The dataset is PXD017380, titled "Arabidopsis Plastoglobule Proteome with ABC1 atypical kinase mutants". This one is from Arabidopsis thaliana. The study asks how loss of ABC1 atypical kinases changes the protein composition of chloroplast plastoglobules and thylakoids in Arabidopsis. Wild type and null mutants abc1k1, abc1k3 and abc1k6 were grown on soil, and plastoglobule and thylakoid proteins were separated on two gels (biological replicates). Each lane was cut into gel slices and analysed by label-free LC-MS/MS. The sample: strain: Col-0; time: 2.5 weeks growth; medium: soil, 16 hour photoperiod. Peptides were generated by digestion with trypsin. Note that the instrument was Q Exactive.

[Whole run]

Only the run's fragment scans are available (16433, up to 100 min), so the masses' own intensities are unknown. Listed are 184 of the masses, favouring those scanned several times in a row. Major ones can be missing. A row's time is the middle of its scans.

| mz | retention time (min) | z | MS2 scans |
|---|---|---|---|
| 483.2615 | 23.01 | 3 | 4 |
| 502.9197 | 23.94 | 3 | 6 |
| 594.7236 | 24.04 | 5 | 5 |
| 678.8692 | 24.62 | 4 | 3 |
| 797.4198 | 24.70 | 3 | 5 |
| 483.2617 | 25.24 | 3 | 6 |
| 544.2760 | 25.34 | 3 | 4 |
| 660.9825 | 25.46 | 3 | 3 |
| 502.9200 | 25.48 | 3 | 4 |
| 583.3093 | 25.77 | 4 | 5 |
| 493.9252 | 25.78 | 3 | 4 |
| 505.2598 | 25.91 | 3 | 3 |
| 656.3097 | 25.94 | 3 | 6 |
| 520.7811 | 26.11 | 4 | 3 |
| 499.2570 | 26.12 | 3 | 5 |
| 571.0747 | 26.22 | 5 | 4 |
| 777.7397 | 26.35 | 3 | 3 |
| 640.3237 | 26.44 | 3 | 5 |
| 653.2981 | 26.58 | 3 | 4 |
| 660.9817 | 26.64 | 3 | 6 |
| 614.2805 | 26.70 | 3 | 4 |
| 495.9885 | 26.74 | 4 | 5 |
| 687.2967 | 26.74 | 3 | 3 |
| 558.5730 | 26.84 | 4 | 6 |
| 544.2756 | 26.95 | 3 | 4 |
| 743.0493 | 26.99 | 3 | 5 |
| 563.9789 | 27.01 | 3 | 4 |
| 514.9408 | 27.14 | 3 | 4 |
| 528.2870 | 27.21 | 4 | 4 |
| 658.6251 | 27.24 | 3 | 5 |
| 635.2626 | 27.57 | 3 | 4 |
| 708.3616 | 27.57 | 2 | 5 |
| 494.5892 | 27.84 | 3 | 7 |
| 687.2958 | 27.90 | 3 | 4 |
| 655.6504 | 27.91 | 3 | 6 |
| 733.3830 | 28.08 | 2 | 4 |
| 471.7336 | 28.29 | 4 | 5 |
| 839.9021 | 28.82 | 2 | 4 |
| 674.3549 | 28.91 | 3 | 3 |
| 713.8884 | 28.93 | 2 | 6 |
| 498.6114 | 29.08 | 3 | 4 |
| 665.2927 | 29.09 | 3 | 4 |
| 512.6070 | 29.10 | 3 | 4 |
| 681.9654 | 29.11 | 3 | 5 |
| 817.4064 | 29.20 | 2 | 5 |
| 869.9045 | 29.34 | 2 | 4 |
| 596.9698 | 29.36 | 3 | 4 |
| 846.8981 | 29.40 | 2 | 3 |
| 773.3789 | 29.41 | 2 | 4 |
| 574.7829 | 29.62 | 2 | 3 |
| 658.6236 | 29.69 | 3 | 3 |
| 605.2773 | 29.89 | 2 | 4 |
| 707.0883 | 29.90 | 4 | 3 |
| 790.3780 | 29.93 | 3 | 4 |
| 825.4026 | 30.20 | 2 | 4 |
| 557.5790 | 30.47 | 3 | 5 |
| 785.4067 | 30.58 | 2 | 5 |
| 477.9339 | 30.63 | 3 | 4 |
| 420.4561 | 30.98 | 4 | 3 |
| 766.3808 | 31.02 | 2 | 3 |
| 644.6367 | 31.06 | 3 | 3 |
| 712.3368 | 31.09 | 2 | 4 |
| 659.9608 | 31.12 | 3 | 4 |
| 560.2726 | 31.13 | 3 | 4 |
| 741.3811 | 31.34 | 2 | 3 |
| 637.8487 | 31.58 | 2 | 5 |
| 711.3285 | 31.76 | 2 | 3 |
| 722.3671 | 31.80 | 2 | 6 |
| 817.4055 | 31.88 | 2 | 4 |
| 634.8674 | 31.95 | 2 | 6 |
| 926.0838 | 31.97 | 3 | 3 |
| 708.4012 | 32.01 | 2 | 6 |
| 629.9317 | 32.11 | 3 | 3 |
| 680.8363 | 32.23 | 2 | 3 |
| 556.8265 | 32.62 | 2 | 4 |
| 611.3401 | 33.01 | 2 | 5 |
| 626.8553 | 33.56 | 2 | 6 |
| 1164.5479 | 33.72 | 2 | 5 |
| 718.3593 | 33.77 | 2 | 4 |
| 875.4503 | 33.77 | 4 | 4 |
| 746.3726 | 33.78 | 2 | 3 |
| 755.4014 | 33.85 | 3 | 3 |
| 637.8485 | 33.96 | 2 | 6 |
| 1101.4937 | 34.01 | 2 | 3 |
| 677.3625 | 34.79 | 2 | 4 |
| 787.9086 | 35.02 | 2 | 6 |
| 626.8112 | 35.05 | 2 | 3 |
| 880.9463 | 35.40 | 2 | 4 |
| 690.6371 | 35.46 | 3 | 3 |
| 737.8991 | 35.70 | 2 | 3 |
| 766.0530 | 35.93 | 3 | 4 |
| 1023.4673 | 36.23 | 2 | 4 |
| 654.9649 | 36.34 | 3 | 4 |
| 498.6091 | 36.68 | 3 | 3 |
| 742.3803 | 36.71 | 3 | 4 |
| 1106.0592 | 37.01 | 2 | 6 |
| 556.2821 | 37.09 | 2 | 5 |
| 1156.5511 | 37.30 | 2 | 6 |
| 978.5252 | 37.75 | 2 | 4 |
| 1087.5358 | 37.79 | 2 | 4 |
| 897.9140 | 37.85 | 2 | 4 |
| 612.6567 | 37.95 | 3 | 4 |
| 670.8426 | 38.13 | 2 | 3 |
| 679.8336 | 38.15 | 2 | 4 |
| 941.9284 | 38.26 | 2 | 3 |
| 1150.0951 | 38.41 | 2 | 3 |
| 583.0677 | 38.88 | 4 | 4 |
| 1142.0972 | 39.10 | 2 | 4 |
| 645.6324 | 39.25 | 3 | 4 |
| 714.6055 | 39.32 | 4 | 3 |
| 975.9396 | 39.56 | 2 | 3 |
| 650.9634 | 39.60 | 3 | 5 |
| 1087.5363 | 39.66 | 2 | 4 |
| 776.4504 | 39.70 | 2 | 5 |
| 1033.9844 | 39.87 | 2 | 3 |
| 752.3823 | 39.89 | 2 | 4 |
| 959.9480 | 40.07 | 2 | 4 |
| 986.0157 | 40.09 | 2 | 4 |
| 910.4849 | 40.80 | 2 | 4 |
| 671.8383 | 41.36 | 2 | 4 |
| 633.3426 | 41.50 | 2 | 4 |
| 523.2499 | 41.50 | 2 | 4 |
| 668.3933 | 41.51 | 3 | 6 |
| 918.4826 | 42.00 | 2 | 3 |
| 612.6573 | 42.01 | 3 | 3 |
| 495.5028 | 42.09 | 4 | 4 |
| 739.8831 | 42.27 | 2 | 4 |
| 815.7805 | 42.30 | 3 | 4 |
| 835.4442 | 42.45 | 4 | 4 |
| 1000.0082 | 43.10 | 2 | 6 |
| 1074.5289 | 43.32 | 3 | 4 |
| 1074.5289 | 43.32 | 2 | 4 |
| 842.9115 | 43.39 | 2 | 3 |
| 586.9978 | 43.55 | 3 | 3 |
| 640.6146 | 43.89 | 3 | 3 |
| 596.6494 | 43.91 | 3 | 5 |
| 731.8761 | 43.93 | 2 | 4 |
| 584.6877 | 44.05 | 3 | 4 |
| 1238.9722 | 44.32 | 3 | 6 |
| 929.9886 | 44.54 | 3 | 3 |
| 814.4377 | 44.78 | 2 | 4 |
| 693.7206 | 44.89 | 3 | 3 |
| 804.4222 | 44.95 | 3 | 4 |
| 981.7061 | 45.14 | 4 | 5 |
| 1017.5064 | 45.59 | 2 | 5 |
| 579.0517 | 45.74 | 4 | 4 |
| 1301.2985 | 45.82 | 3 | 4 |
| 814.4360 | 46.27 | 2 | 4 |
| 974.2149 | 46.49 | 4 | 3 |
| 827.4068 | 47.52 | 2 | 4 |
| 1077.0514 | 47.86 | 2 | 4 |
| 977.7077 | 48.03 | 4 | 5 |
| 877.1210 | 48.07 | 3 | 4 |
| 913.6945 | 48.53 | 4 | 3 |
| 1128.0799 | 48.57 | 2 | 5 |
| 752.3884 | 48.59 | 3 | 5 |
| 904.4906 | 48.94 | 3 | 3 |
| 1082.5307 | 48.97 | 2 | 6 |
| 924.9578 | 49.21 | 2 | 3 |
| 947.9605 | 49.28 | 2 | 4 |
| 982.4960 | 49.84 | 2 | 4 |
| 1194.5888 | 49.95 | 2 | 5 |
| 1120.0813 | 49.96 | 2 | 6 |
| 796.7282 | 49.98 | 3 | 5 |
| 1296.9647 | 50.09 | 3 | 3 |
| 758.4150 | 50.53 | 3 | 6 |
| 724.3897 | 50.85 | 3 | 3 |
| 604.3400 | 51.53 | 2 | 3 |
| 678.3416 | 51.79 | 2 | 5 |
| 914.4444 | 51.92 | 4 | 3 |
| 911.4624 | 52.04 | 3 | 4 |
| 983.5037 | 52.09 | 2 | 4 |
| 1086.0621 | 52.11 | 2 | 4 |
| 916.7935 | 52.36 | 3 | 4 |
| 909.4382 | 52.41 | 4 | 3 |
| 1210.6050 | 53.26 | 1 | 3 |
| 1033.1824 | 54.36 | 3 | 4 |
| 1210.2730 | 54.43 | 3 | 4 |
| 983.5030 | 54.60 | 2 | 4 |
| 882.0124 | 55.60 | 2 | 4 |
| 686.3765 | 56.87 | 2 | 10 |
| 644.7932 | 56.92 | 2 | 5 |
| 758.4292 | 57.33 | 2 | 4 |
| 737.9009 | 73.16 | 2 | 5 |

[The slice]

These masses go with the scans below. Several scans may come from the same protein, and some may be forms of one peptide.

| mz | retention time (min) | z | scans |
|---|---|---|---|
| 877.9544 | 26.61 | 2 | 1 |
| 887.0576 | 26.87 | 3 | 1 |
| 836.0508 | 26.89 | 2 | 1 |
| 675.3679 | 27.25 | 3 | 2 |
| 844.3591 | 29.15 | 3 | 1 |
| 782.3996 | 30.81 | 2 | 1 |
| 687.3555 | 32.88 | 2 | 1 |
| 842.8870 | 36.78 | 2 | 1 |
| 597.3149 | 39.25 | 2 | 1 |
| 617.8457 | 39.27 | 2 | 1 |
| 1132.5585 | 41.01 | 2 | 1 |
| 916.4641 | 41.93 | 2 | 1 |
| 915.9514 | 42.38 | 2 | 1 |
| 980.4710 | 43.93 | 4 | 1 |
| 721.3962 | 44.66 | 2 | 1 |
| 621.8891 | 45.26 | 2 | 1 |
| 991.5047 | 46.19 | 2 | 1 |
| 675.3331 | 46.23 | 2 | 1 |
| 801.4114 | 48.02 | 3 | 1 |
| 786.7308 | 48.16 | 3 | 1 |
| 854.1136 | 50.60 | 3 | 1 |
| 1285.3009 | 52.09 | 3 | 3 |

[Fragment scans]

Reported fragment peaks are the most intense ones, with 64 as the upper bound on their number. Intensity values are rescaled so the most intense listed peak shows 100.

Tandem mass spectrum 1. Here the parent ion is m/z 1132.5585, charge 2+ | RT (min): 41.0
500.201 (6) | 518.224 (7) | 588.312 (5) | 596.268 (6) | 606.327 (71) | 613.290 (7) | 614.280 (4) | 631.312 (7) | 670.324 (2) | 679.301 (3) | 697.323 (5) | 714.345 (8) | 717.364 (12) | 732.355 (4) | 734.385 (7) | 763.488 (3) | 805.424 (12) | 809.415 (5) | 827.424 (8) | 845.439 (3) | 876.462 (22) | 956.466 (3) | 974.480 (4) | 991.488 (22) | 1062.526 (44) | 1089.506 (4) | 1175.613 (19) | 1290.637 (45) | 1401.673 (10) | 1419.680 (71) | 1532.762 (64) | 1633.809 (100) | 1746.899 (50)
Shortlist:
1. TSNSQLTLEDIADAAQPSGAFK | 0.99
Source protein: Beta-amylase 5 (BAM5, P25853)
Fragment assignments:
518.224 → b5+
588.312 → y12++
606.327 → y6+
614.280 → b6-NH3+
631.312 → b6+
714.345 → b7-H2O+
717.364 → y7-NH3+
732.355 → b7+
734.385 → y7+
805.424 → y8+
827.424 → b8-H2O+
845.439 → b8+
876.462 → y9+
956.466 → b9-H2O+
974.480 → b9+
991.488 → y10+
1062.526 → y11+
1089.506 → b10+
1175.613 → y12+
1290.637 → y13+
1401.673 → y14-H2O+
1419.680 → y14+
1532.762 → y15+
1633.809 → y16+
1746.899 → y17+

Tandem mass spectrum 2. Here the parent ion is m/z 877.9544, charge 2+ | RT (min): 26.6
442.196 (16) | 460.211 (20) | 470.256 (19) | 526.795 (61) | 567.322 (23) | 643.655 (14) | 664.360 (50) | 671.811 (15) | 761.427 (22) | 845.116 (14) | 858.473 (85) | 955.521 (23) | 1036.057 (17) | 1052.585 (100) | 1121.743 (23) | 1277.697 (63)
Shortlist:
1. STSTTPQPPPPPPPPEK | 0.99
Source protein: NADH dehydrogenase [ubiquinone] flavoprotein 1, mitochondrial (At5g08530, Q9FNN5)
Fragment assignments:
460.211 → b5-H2O+
470.256 → y4+
526.795 → y10++
567.322 → y5+
664.360 → y6+
761.427 → y7+
858.473 → y8+
955.521 → y9+
1052.585 → y10+
1277.697 → y12+

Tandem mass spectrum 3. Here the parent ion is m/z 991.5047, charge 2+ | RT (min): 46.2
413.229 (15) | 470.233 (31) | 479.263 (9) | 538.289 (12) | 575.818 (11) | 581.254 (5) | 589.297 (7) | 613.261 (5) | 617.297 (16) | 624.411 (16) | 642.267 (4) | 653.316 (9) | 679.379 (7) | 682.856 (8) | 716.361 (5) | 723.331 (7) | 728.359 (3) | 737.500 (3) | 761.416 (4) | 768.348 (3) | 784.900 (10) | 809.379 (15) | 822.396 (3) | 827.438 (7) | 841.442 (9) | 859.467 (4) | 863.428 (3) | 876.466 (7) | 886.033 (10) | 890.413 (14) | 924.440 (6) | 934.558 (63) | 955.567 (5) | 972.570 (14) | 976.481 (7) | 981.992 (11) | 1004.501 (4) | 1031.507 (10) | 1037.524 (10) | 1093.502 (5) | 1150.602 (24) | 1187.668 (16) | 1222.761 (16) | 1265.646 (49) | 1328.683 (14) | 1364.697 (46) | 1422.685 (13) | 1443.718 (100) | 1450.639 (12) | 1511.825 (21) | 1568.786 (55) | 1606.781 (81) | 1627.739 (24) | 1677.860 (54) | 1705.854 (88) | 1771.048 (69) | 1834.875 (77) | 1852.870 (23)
Shortlist: unidentified

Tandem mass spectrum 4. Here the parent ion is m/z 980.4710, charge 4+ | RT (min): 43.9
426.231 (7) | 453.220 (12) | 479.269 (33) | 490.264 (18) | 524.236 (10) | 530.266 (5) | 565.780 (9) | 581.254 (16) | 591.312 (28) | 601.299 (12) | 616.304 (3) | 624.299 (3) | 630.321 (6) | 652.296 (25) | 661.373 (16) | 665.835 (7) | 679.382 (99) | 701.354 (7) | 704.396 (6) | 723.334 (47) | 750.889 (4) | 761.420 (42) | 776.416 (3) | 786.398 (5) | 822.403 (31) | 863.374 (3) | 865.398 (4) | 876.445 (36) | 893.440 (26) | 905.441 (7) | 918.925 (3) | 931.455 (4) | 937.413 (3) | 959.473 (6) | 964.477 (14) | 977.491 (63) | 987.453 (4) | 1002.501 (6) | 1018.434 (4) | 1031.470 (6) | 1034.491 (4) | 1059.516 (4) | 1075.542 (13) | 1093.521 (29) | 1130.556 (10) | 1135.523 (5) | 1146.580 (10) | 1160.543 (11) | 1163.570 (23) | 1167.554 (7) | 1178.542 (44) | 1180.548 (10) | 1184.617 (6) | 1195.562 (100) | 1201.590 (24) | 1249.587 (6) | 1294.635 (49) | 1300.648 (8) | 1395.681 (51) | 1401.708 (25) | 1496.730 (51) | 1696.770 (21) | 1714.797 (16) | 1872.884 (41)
Shortlist: no confident match

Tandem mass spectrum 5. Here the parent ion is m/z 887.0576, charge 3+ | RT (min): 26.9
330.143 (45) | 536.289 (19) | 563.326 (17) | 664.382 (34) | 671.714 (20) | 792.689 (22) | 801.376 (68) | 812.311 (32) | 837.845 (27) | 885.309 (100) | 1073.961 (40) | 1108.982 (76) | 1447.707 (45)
Shortlist:
1. AEEIADDM(+15.99)NKM(+15.99)ELEDNDTPYRK | 0.60
2. something unlisted | 0.40
Source protein: Protein TIC 56, chloroplastic (TIC56, Q7Y1W1), if the peptide is right
Fragment assignments:
563.326 → y4+
664.382 → y5+
1108.982 → y18++

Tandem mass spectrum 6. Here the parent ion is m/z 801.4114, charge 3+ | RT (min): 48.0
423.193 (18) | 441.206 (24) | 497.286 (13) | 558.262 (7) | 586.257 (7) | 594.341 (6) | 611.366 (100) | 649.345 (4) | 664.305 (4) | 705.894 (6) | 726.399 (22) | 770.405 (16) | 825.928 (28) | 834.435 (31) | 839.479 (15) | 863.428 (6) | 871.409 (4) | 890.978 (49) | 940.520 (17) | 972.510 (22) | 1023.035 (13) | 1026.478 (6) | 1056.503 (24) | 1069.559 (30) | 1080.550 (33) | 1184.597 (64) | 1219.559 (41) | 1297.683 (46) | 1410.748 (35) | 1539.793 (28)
Shortlist:
1. ELDTYLQELLDETLDPNRPK | 0.99
Source protein: Cytochrome P450 83B1 (CYP83B1, O65782)
Fragment assignments:
441.206 → b4-H2O+
497.286 → y4-NH3+
594.341 → y5-NH3+
611.366 → y5+
649.345 → y11++
705.894 → y12++
726.399 → y6+
770.405 → y13++
825.928 → y14-NH3++
834.435 → y14++
839.479 → y7+
863.428 → b7+
890.978 → y15++
940.520 → y8+
972.510 → y16++
1023.035 → y17++
1069.559 → y9+
1080.550 → y18++
1184.597 → y10+
1297.683 → y11+
1410.748 → y12+
1539.793 → y13+

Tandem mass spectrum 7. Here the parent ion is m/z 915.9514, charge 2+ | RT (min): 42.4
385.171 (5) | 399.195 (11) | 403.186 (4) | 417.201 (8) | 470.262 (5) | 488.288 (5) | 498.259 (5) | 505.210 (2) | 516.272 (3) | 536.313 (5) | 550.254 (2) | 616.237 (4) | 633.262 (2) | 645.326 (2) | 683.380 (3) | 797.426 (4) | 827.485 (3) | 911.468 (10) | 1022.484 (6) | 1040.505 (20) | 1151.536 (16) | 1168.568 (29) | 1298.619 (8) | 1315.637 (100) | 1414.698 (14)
Shortlist:
1. LSDTVFQENNFELFK | 0.99
Source protein: Beta-amylase 5 (BAM5, P25853)
Fragment assignments:
399.195 → b4-H2O+
403.186 → internal SDTV
417.201 → b4+
498.259 → b5-H2O+
505.210 → internal ENNF
516.272 → b5+
536.313 → y4+
645.326 → b6-H2O+
683.380 → y5+
797.426 → y6+
911.468 → y7+
1022.484 → y8-H2O+
1040.505 → y8+
1151.536 → y9-NH3+
1168.568 → y9+
1298.619 → y10-NH3+
1315.637 → y10+
1414.698 → y11+

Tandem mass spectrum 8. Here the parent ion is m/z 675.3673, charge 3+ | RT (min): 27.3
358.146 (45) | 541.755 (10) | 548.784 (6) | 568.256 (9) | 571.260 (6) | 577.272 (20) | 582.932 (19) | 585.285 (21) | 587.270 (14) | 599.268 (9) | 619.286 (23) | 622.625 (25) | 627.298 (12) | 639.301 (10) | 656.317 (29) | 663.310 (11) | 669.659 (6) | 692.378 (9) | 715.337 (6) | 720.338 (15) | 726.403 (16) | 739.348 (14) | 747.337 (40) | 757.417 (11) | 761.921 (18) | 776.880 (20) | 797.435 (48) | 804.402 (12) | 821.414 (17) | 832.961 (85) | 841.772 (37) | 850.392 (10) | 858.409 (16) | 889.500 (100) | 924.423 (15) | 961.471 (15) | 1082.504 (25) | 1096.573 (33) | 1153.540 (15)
Shortlist:
1. M(+15.99)VIAAAGAVKHEEVVEQVK | 0.90
Source protein: Probable mitochondrial-processing peptidase subunit beta, mitochondrial (MPPbeta, Q42290)
Fragment assignments:
548.784 → y9++
726.403 → y13++
761.921 → y14++
797.435 → y15++
832.961 → y16++
889.500 → y17++
1096.573 → y9+

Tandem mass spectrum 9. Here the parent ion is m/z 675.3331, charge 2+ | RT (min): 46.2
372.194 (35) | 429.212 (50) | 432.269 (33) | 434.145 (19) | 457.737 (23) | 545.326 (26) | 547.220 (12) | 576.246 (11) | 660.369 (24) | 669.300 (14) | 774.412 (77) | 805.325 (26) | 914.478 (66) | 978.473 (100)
Shortlist:
1. (-17.03)-QFLGM(+15.99)NDLWVK | 0.99
Source protein: Threonine synthase 1, chloroplastic (TS1, Q9S7B5)
Fragment assignments:
372.194 → b3+
429.212 → b4+
432.269 → y3+
576.246 → b5+
660.369 → y5+
774.412 → y6+
805.325 → b7+
914.478 → y8-CH4SO+
978.473 → y8+

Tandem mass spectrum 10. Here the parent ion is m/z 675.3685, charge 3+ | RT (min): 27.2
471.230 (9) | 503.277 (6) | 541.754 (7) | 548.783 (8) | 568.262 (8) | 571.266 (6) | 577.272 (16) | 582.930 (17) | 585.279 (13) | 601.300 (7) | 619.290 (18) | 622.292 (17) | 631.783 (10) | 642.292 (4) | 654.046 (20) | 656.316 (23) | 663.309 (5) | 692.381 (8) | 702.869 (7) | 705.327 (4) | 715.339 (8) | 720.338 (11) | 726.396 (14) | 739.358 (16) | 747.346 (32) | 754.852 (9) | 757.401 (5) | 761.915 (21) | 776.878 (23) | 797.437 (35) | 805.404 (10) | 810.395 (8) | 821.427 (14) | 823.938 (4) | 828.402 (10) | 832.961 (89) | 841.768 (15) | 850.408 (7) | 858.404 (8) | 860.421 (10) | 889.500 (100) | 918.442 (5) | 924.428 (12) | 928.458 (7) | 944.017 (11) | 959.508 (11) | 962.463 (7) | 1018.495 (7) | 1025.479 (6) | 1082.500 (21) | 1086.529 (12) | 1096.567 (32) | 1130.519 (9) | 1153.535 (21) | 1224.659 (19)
Same precursor as scan 8 and at about the same time. Shared peaks include that scan's y9+, y9++, y13++, y14++, y15++, y16++ and y17++.
Shortlist:
1. M(+15.99)VIAAAGAVKHEEVVEQVK | 0.99
Source protein: Probable mitochondrial-processing peptidase subunit beta, mitochondrial (MPPbeta, Q42290)
Fragment assignments:
503.277 → y4+
548.783 → y9++
702.869 → b14-H2O++
726.396 → y13++
761.915 → y14++
797.437 → y15++
823.938 → y16-H2O++
832.961 → y16++
889.500 → y17++
959.508 → y8+
1096.567 → y9+
1224.659 → y10+

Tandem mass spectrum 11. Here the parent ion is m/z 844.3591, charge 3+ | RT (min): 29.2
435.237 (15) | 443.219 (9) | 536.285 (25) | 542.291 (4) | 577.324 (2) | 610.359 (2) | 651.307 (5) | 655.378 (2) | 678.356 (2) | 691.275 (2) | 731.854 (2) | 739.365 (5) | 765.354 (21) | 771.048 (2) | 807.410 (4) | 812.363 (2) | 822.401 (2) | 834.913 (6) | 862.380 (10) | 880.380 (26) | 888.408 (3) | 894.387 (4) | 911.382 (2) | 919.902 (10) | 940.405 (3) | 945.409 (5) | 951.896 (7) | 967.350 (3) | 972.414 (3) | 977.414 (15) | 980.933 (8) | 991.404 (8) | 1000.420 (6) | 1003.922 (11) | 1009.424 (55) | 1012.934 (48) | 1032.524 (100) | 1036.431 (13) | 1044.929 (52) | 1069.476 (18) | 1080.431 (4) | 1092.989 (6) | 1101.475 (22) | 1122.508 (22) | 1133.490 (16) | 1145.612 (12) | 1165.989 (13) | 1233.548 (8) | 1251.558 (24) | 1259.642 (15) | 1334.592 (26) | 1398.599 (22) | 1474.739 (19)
Shortlist:
1. AEEIADDM(+15.99)NKM(+15.99)ELEDNDTPYR | 0.99
Source protein: Protein TIC 56, chloroplastic (TIC56, Q7Y1W1)
Fragment assignments:
435.237 → y3+
443.219 → b4+
536.285 → y4+
651.307 → y5+
691.275 → y11-NH3++
765.354 → y6+
812.363 → y13-NH3++
862.380 → y7-H2O+
880.380 → y7+
894.387 → y14++
919.902 → y15-CH4SO++
951.896 → y15++
991.404 → y8-H2O+
1000.420 → y16-H2O++
1009.424 → y8+
1012.934 → y17-CH4SO++
1036.431 → y17-NH3++
1044.929 → y17++
1069.476 → y18-CH4SO++
1101.475 → y18++
1122.508 → y9+
1133.490 → b10+
1165.989 → y19++
1233.548 → y10-H2O+
1251.558 → y10+
1334.592 → y11-CH4SO+
1398.599 → y11+

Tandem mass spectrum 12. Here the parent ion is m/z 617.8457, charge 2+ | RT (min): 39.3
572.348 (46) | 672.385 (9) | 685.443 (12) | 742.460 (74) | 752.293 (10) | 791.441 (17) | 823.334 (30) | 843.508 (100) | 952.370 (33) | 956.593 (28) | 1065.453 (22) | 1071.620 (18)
Shortlist:
1. YDITGIGINLR | 0.99
Source protein: Carboxyl-terminal-processing peptidase 1, chloroplastic (CTPA1, F4KHG6)
Fragment assignments:
572.348 → y5+
685.443 → y6+
742.460 → y7+
843.508 → y8+
956.593 → y9+
1071.620 → y10+

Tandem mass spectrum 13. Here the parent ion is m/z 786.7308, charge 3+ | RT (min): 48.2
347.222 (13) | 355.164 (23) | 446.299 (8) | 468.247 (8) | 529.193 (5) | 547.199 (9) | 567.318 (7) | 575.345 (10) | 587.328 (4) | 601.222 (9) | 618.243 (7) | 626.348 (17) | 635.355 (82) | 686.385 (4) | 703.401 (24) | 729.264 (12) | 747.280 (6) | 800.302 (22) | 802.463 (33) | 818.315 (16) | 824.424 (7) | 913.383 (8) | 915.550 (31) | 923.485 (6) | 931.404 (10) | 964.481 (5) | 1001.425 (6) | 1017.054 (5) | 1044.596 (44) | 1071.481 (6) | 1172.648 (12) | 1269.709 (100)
Shortlist:
1. DTDNTAEALSAPQELVQEVLSK | 0.99
Source protein: Beta-amylase 5 (BAM5, P25853)
Fragment assignments:
347.222 → y3+
355.164 → internal PQE
446.299 → y4+
468.247 → internal PQEL
529.193 → b5-H2O+
547.199 → b5+
567.318 → internal PQELV
575.345 → y5+
601.222 → b6-NH3+
618.243 → b6+
626.348 → y11-H2O++
635.355 → y11++
686.385 → y6-NH3+
703.401 → y6+
729.264 → b7-H2O+
747.280 → b7+
800.302 → b8-H2O+
802.463 → y7+
818.315 → b8+
913.383 → b9-H2O+
915.550 → y8+
931.404 → b9+
1001.425 → b10-NH3+
1044.596 → y9+
1172.648 → y10+
1269.709 → y11+

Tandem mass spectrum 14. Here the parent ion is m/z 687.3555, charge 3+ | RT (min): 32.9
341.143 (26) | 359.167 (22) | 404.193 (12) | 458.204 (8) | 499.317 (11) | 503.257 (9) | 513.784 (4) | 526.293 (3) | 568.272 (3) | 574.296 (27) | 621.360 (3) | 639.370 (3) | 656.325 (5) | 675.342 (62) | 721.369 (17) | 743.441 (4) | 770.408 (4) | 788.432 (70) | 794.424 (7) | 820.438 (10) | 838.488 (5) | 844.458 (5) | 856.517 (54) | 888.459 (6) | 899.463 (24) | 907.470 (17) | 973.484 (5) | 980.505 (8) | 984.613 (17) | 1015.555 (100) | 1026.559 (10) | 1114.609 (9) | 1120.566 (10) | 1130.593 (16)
Shortlist: unidentified

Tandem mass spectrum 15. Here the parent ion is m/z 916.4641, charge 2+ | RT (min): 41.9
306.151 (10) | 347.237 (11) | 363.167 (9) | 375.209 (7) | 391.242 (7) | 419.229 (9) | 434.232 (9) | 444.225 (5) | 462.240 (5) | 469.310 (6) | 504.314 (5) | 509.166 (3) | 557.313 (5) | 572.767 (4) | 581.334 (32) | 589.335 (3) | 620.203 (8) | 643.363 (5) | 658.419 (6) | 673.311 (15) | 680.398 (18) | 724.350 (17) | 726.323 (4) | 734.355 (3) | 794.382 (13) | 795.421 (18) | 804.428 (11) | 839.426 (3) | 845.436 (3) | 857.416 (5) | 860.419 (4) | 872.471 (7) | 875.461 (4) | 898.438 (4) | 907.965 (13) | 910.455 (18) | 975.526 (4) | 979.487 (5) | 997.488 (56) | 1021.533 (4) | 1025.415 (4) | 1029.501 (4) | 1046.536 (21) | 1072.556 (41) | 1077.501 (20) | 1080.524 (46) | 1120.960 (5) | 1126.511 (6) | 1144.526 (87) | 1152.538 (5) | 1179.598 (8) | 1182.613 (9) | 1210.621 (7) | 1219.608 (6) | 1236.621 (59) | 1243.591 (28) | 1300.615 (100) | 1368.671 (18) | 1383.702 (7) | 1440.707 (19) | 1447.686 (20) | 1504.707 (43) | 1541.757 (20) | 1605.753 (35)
Shortlist:
1. LLTGFGVM(+15.99)SDDVSFLSK | 0.99
Source protein: K(+) efflux antiporter 3, chloroplastic (KEA3, Q9M0Z3)
Fragment assignments:
363.167 → internal TGFG
419.229 → internal LTGF
572.767 → y10++
581.334 → y5+
589.335 → b6+
680.398 → y6+
724.350 → y13++
794.382 → y15-H2O++
795.421 → y7+
910.455 → y8+
979.487 → y9-H2O+
997.488 → y9+
1080.524 → y10-CH4SO+
1126.511 → y10-H2O+
1144.526 → y10+
1152.538 → b11+
1179.598 → y11-CH4SO+
1236.621 → y12-CH4SO+
1243.591 → y11+
1300.615 → y12+
1440.707 → y14-CH4SO+
1447.686 → y13+
1504.707 → y14+
1541.757 → y15-CH4SO+
1605.753 → y15+

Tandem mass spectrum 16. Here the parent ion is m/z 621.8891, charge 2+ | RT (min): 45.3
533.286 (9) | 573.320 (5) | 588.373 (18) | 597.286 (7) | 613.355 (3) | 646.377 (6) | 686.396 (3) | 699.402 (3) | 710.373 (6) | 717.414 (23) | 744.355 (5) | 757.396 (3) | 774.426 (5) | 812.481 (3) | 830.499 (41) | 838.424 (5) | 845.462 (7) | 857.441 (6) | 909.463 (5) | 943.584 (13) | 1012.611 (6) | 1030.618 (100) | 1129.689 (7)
Shortlist:
1. LVSILEGLLGTK | 0.99
Source protein: UDP-glucuronate 4-epimerase 6 (GAE6, Q9LIS3)
Fragment assignments:
588.373 → y6+
699.402 → y7-H2O+
717.414 → y7+
812.481 → y8-H2O+
830.499 → y8+
943.584 → y9+
1012.611 → y10-H2O+
1030.618 → y10+
1129.689 → y11+
Looks chimeric with: TEQQVSALVAQIFQM(+15.99)R [z=3] - y4+ 597.286, b7+ 744.355, y6+ 838.424, b8+ 857.441, y7+ 909.463

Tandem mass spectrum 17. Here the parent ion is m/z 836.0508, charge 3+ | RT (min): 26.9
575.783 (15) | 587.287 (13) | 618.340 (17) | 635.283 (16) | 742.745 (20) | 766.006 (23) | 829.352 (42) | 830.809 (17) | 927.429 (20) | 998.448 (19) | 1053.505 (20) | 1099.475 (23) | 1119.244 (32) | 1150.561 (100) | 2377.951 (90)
Shortlist:
1. AGATHDEFPATNGSPSSSSSPSSSIK | 0.60
2. something unlisted | 0.40
Source protein: Putative fucosyltransferase-like protein (FUT12, Q9FX97), if the peptide is right
Fragment assignments:
575.783 → y12++
618.340 → y6+
635.283 → b13++
829.352 → b8+
1053.505 → y11+
1150.561 → y12+

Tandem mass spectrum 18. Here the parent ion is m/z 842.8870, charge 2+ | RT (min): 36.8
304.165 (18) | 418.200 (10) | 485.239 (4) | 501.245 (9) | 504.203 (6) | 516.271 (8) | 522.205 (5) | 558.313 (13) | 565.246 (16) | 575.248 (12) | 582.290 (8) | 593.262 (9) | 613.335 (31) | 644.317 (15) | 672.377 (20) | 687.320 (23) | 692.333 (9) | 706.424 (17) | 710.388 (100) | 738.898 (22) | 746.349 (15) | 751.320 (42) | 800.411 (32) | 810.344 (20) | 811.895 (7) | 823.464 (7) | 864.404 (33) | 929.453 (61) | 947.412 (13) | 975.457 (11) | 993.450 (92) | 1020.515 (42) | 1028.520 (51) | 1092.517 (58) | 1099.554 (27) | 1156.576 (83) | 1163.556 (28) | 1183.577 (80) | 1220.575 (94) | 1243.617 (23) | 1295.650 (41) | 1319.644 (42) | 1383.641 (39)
Shortlist:
1. ATEYGAVEIWM(+15.99)NER | 0.99
Source protein: Serine/threonine-protein kinase STN7, chloroplastic (STN7, Q9S713)
Fragment assignments:
304.165 → y2+
418.200 → y3+
501.245 → y4-CH4SO+
504.203 → b5-H2O+
565.246 → y4+
575.248 → b6-H2O+
582.290 → y9++
593.262 → b6+
687.320 → y5-CH4SO+
692.333 → b7+
751.320 → y5+
800.411 → y6-CH4SO+
864.404 → y6+
929.453 → y7-CH4SO+
993.450 → y7+
1028.520 → y8-CH4SO+
1092.517 → y8+
1099.554 → y9-CH4SO+
1156.576 → y10-CH4SO+
1163.556 → y9+
1220.575 → y10+
1319.644 → y11-CH4SO+
1383.641 → y11+

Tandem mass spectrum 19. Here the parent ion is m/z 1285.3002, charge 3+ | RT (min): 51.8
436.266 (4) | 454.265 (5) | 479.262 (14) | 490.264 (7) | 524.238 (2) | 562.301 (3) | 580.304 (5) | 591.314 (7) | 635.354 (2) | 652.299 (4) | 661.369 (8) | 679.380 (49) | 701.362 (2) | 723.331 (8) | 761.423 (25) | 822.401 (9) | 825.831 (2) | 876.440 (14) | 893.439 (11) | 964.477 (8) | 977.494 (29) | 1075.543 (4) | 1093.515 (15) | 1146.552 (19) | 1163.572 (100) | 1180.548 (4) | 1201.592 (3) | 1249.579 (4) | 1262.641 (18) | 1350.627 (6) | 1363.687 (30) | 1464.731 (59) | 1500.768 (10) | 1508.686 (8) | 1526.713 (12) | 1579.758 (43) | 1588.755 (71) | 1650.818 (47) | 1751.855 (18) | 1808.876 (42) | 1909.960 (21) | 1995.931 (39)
Shortlist: unassigned

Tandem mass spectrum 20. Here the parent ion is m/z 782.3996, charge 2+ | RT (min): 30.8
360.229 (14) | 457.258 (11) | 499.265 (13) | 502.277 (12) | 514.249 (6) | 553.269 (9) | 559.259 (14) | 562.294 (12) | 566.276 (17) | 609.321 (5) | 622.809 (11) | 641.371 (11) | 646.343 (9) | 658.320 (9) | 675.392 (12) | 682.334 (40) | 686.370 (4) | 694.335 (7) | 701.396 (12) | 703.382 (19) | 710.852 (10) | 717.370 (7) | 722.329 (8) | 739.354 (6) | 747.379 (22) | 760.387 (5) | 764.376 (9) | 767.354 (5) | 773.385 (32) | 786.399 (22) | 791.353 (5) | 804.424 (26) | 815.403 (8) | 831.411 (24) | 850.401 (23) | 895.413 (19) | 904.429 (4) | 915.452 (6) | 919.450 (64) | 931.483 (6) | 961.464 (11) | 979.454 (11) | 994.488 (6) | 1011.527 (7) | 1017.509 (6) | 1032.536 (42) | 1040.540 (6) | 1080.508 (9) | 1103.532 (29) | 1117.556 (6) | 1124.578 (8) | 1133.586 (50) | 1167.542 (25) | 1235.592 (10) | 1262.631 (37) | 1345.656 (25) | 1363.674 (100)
Shortlist:
1. TVTETIDEISDGRK | 0.99
Source protein: Serine/threonine-protein kinase STN7, chloroplastic (STN7, Q9S713)
Fragment assignments:
360.229 → y3+
457.258 → y4-H2O+
514.249 → b5-H2O+
562.294 → y5+
622.809 → y11-H2O++
675.392 → y6+
682.334 → y12++
760.387 → b7+
773.385 → prec-H2O++
786.399 → y7-H2O+
804.424 → y7+
919.450 → y8+
1032.536 → y9+
1133.586 → y10+
1262.631 → y11+
1345.656 → y12-H2O+
1363.674 → y12+

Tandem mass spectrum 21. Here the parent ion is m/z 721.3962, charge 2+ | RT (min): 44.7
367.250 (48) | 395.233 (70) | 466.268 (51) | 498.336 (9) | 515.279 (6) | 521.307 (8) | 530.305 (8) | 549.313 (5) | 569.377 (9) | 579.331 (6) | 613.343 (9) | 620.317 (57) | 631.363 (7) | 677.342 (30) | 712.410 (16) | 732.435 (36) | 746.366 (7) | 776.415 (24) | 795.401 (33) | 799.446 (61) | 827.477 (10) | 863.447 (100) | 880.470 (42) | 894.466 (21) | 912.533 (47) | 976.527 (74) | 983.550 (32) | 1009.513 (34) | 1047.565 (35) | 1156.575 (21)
Shortlist:
1. (-17.03)-QGLLALSVM(+15.99)QNLR | 0.99
Source protein: Serine/threonine-protein kinase STN7, chloroplastic (STN7, Q9S713)
Fragment assignments:
395.233 → b4+
466.268 → b5+
515.279 → y9-H2O++
530.305 → y4+
613.343 → y5-CH4SO+
677.342 → y5+
712.410 → y6-CH4SO+
776.415 → y6+
799.446 → y7-CH4SO+
863.447 → y7+
912.533 → y8-CH4SO+
976.527 → y8+
1047.565 → y9+

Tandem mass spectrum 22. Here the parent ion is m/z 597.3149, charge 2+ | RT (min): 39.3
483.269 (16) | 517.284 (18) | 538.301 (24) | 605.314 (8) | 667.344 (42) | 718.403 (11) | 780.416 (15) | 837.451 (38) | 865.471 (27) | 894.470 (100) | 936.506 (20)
Shortlist:
1. EGLGGLESYLR | 0.99
Source protein: Cytochrome P450 89A2 (CYP89A2, Q42602)
Fragment assignments:
538.301 → y4+
667.344 → y5+
837.451 → y7+
894.470 → y8+
Looks chimeric with: SAPAFIELDTK [z=2] - y5+ 605.314, y6+ 718.403, y7+ 865.471, y8+ 936.506

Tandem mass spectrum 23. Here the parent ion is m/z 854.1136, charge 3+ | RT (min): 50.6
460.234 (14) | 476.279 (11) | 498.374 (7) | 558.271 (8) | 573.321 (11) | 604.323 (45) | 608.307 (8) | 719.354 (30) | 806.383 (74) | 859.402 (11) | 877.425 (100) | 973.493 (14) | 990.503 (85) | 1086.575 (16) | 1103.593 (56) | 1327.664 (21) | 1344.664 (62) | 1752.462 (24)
Shortlist:
1. IESIDSLTNLEEIILASDGAMVAR | 0.90
Source protein: Plastidial pyruvate kinase 1, chloroplastic (PKP1, Q9LIK0)
Fragment assignments:
558.271 → b5+
604.323 → y6+
719.354 → y7+
806.383 → y8+
859.402 → y9-H2O+
877.425 → y9+
973.493 → b9+
990.503 → y10+
1086.575 → b10+
1103.593 → y11+
1344.664 → b12+

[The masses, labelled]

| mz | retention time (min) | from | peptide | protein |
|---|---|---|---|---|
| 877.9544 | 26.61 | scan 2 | STSTTPQPPPPPPPPEK | At5g08530 |
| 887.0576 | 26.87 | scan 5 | AEEIADDM(+15.99)NKM(+15.99)ELEDNDTPYRK (uncertain) | TIC56, if the peptide is right |
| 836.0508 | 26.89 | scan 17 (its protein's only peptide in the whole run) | AGATHDEFPATNGSPSSSSSPSSSIK (uncertain) | FUT12, if the peptide is right (rests on one peptide) |
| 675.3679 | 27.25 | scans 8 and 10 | M(+15.99)VIAAAGAVKHEEVVEQVK | MPPbeta |
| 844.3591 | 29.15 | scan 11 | AEEIADDM(+15.99)NKM(+15.99)ELEDNDTPYR | TIC56 |
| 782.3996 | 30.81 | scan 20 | TVTETIDEISDGRK | STN7 |
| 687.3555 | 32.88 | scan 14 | not assigned | - |
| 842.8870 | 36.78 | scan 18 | ATEYGAVEIWM(+15.99)NER | STN7 |
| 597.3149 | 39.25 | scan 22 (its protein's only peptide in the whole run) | EGLGGLESYLR | CYP89A2 (rests on one peptide) |
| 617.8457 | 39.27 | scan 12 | YDITGIGINLR | CTPA1 |
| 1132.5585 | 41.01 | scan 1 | TSNSQLTLEDIADAAQPSGAFK | BAM5 |
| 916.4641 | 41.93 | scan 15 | LLTGFGVM(+15.99)SDDVSFLSK | KEA3 |
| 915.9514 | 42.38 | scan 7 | LSDTVFQENNFELFK | BAM5 |
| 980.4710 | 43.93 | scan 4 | not assigned | - |
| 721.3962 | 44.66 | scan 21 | (-17.03)-QGLLALSVM(+15.99)QNLR | STN7 |
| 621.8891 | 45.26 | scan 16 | LVSILEGLLGTK | GAE6 |
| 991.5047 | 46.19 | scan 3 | not assigned | - |
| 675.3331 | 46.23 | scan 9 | (-17.03)-QFLGM(+15.99)NDLWVK | TS1 |
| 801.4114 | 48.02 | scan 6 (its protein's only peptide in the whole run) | ELDTYLQELLDETLDPNRPK | CYP83B1 (rests on one peptide) |
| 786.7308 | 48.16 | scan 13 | DTDNTAEALSAPQELVQEVLSK | BAM5 |
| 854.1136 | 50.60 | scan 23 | IESIDSLTNLEEIILASDGAMVAR | PKP1 |
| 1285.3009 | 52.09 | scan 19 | not assigned | - |

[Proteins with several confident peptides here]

- Scans 1, 7 and 13: 3 peptides of Beta-amylase 5 (BAM5, P25853). These scans cover residues 351-372, 424-438 and 466-487 of its 498 residues.
- Scans 18, 20 and 21: 3 peptides of Serine/threonine-protein kinase STN7, chloroplastic (STN7, Q9S713). These scans cover residues 169-182, 455-467 and 537-550 of its 562 residues.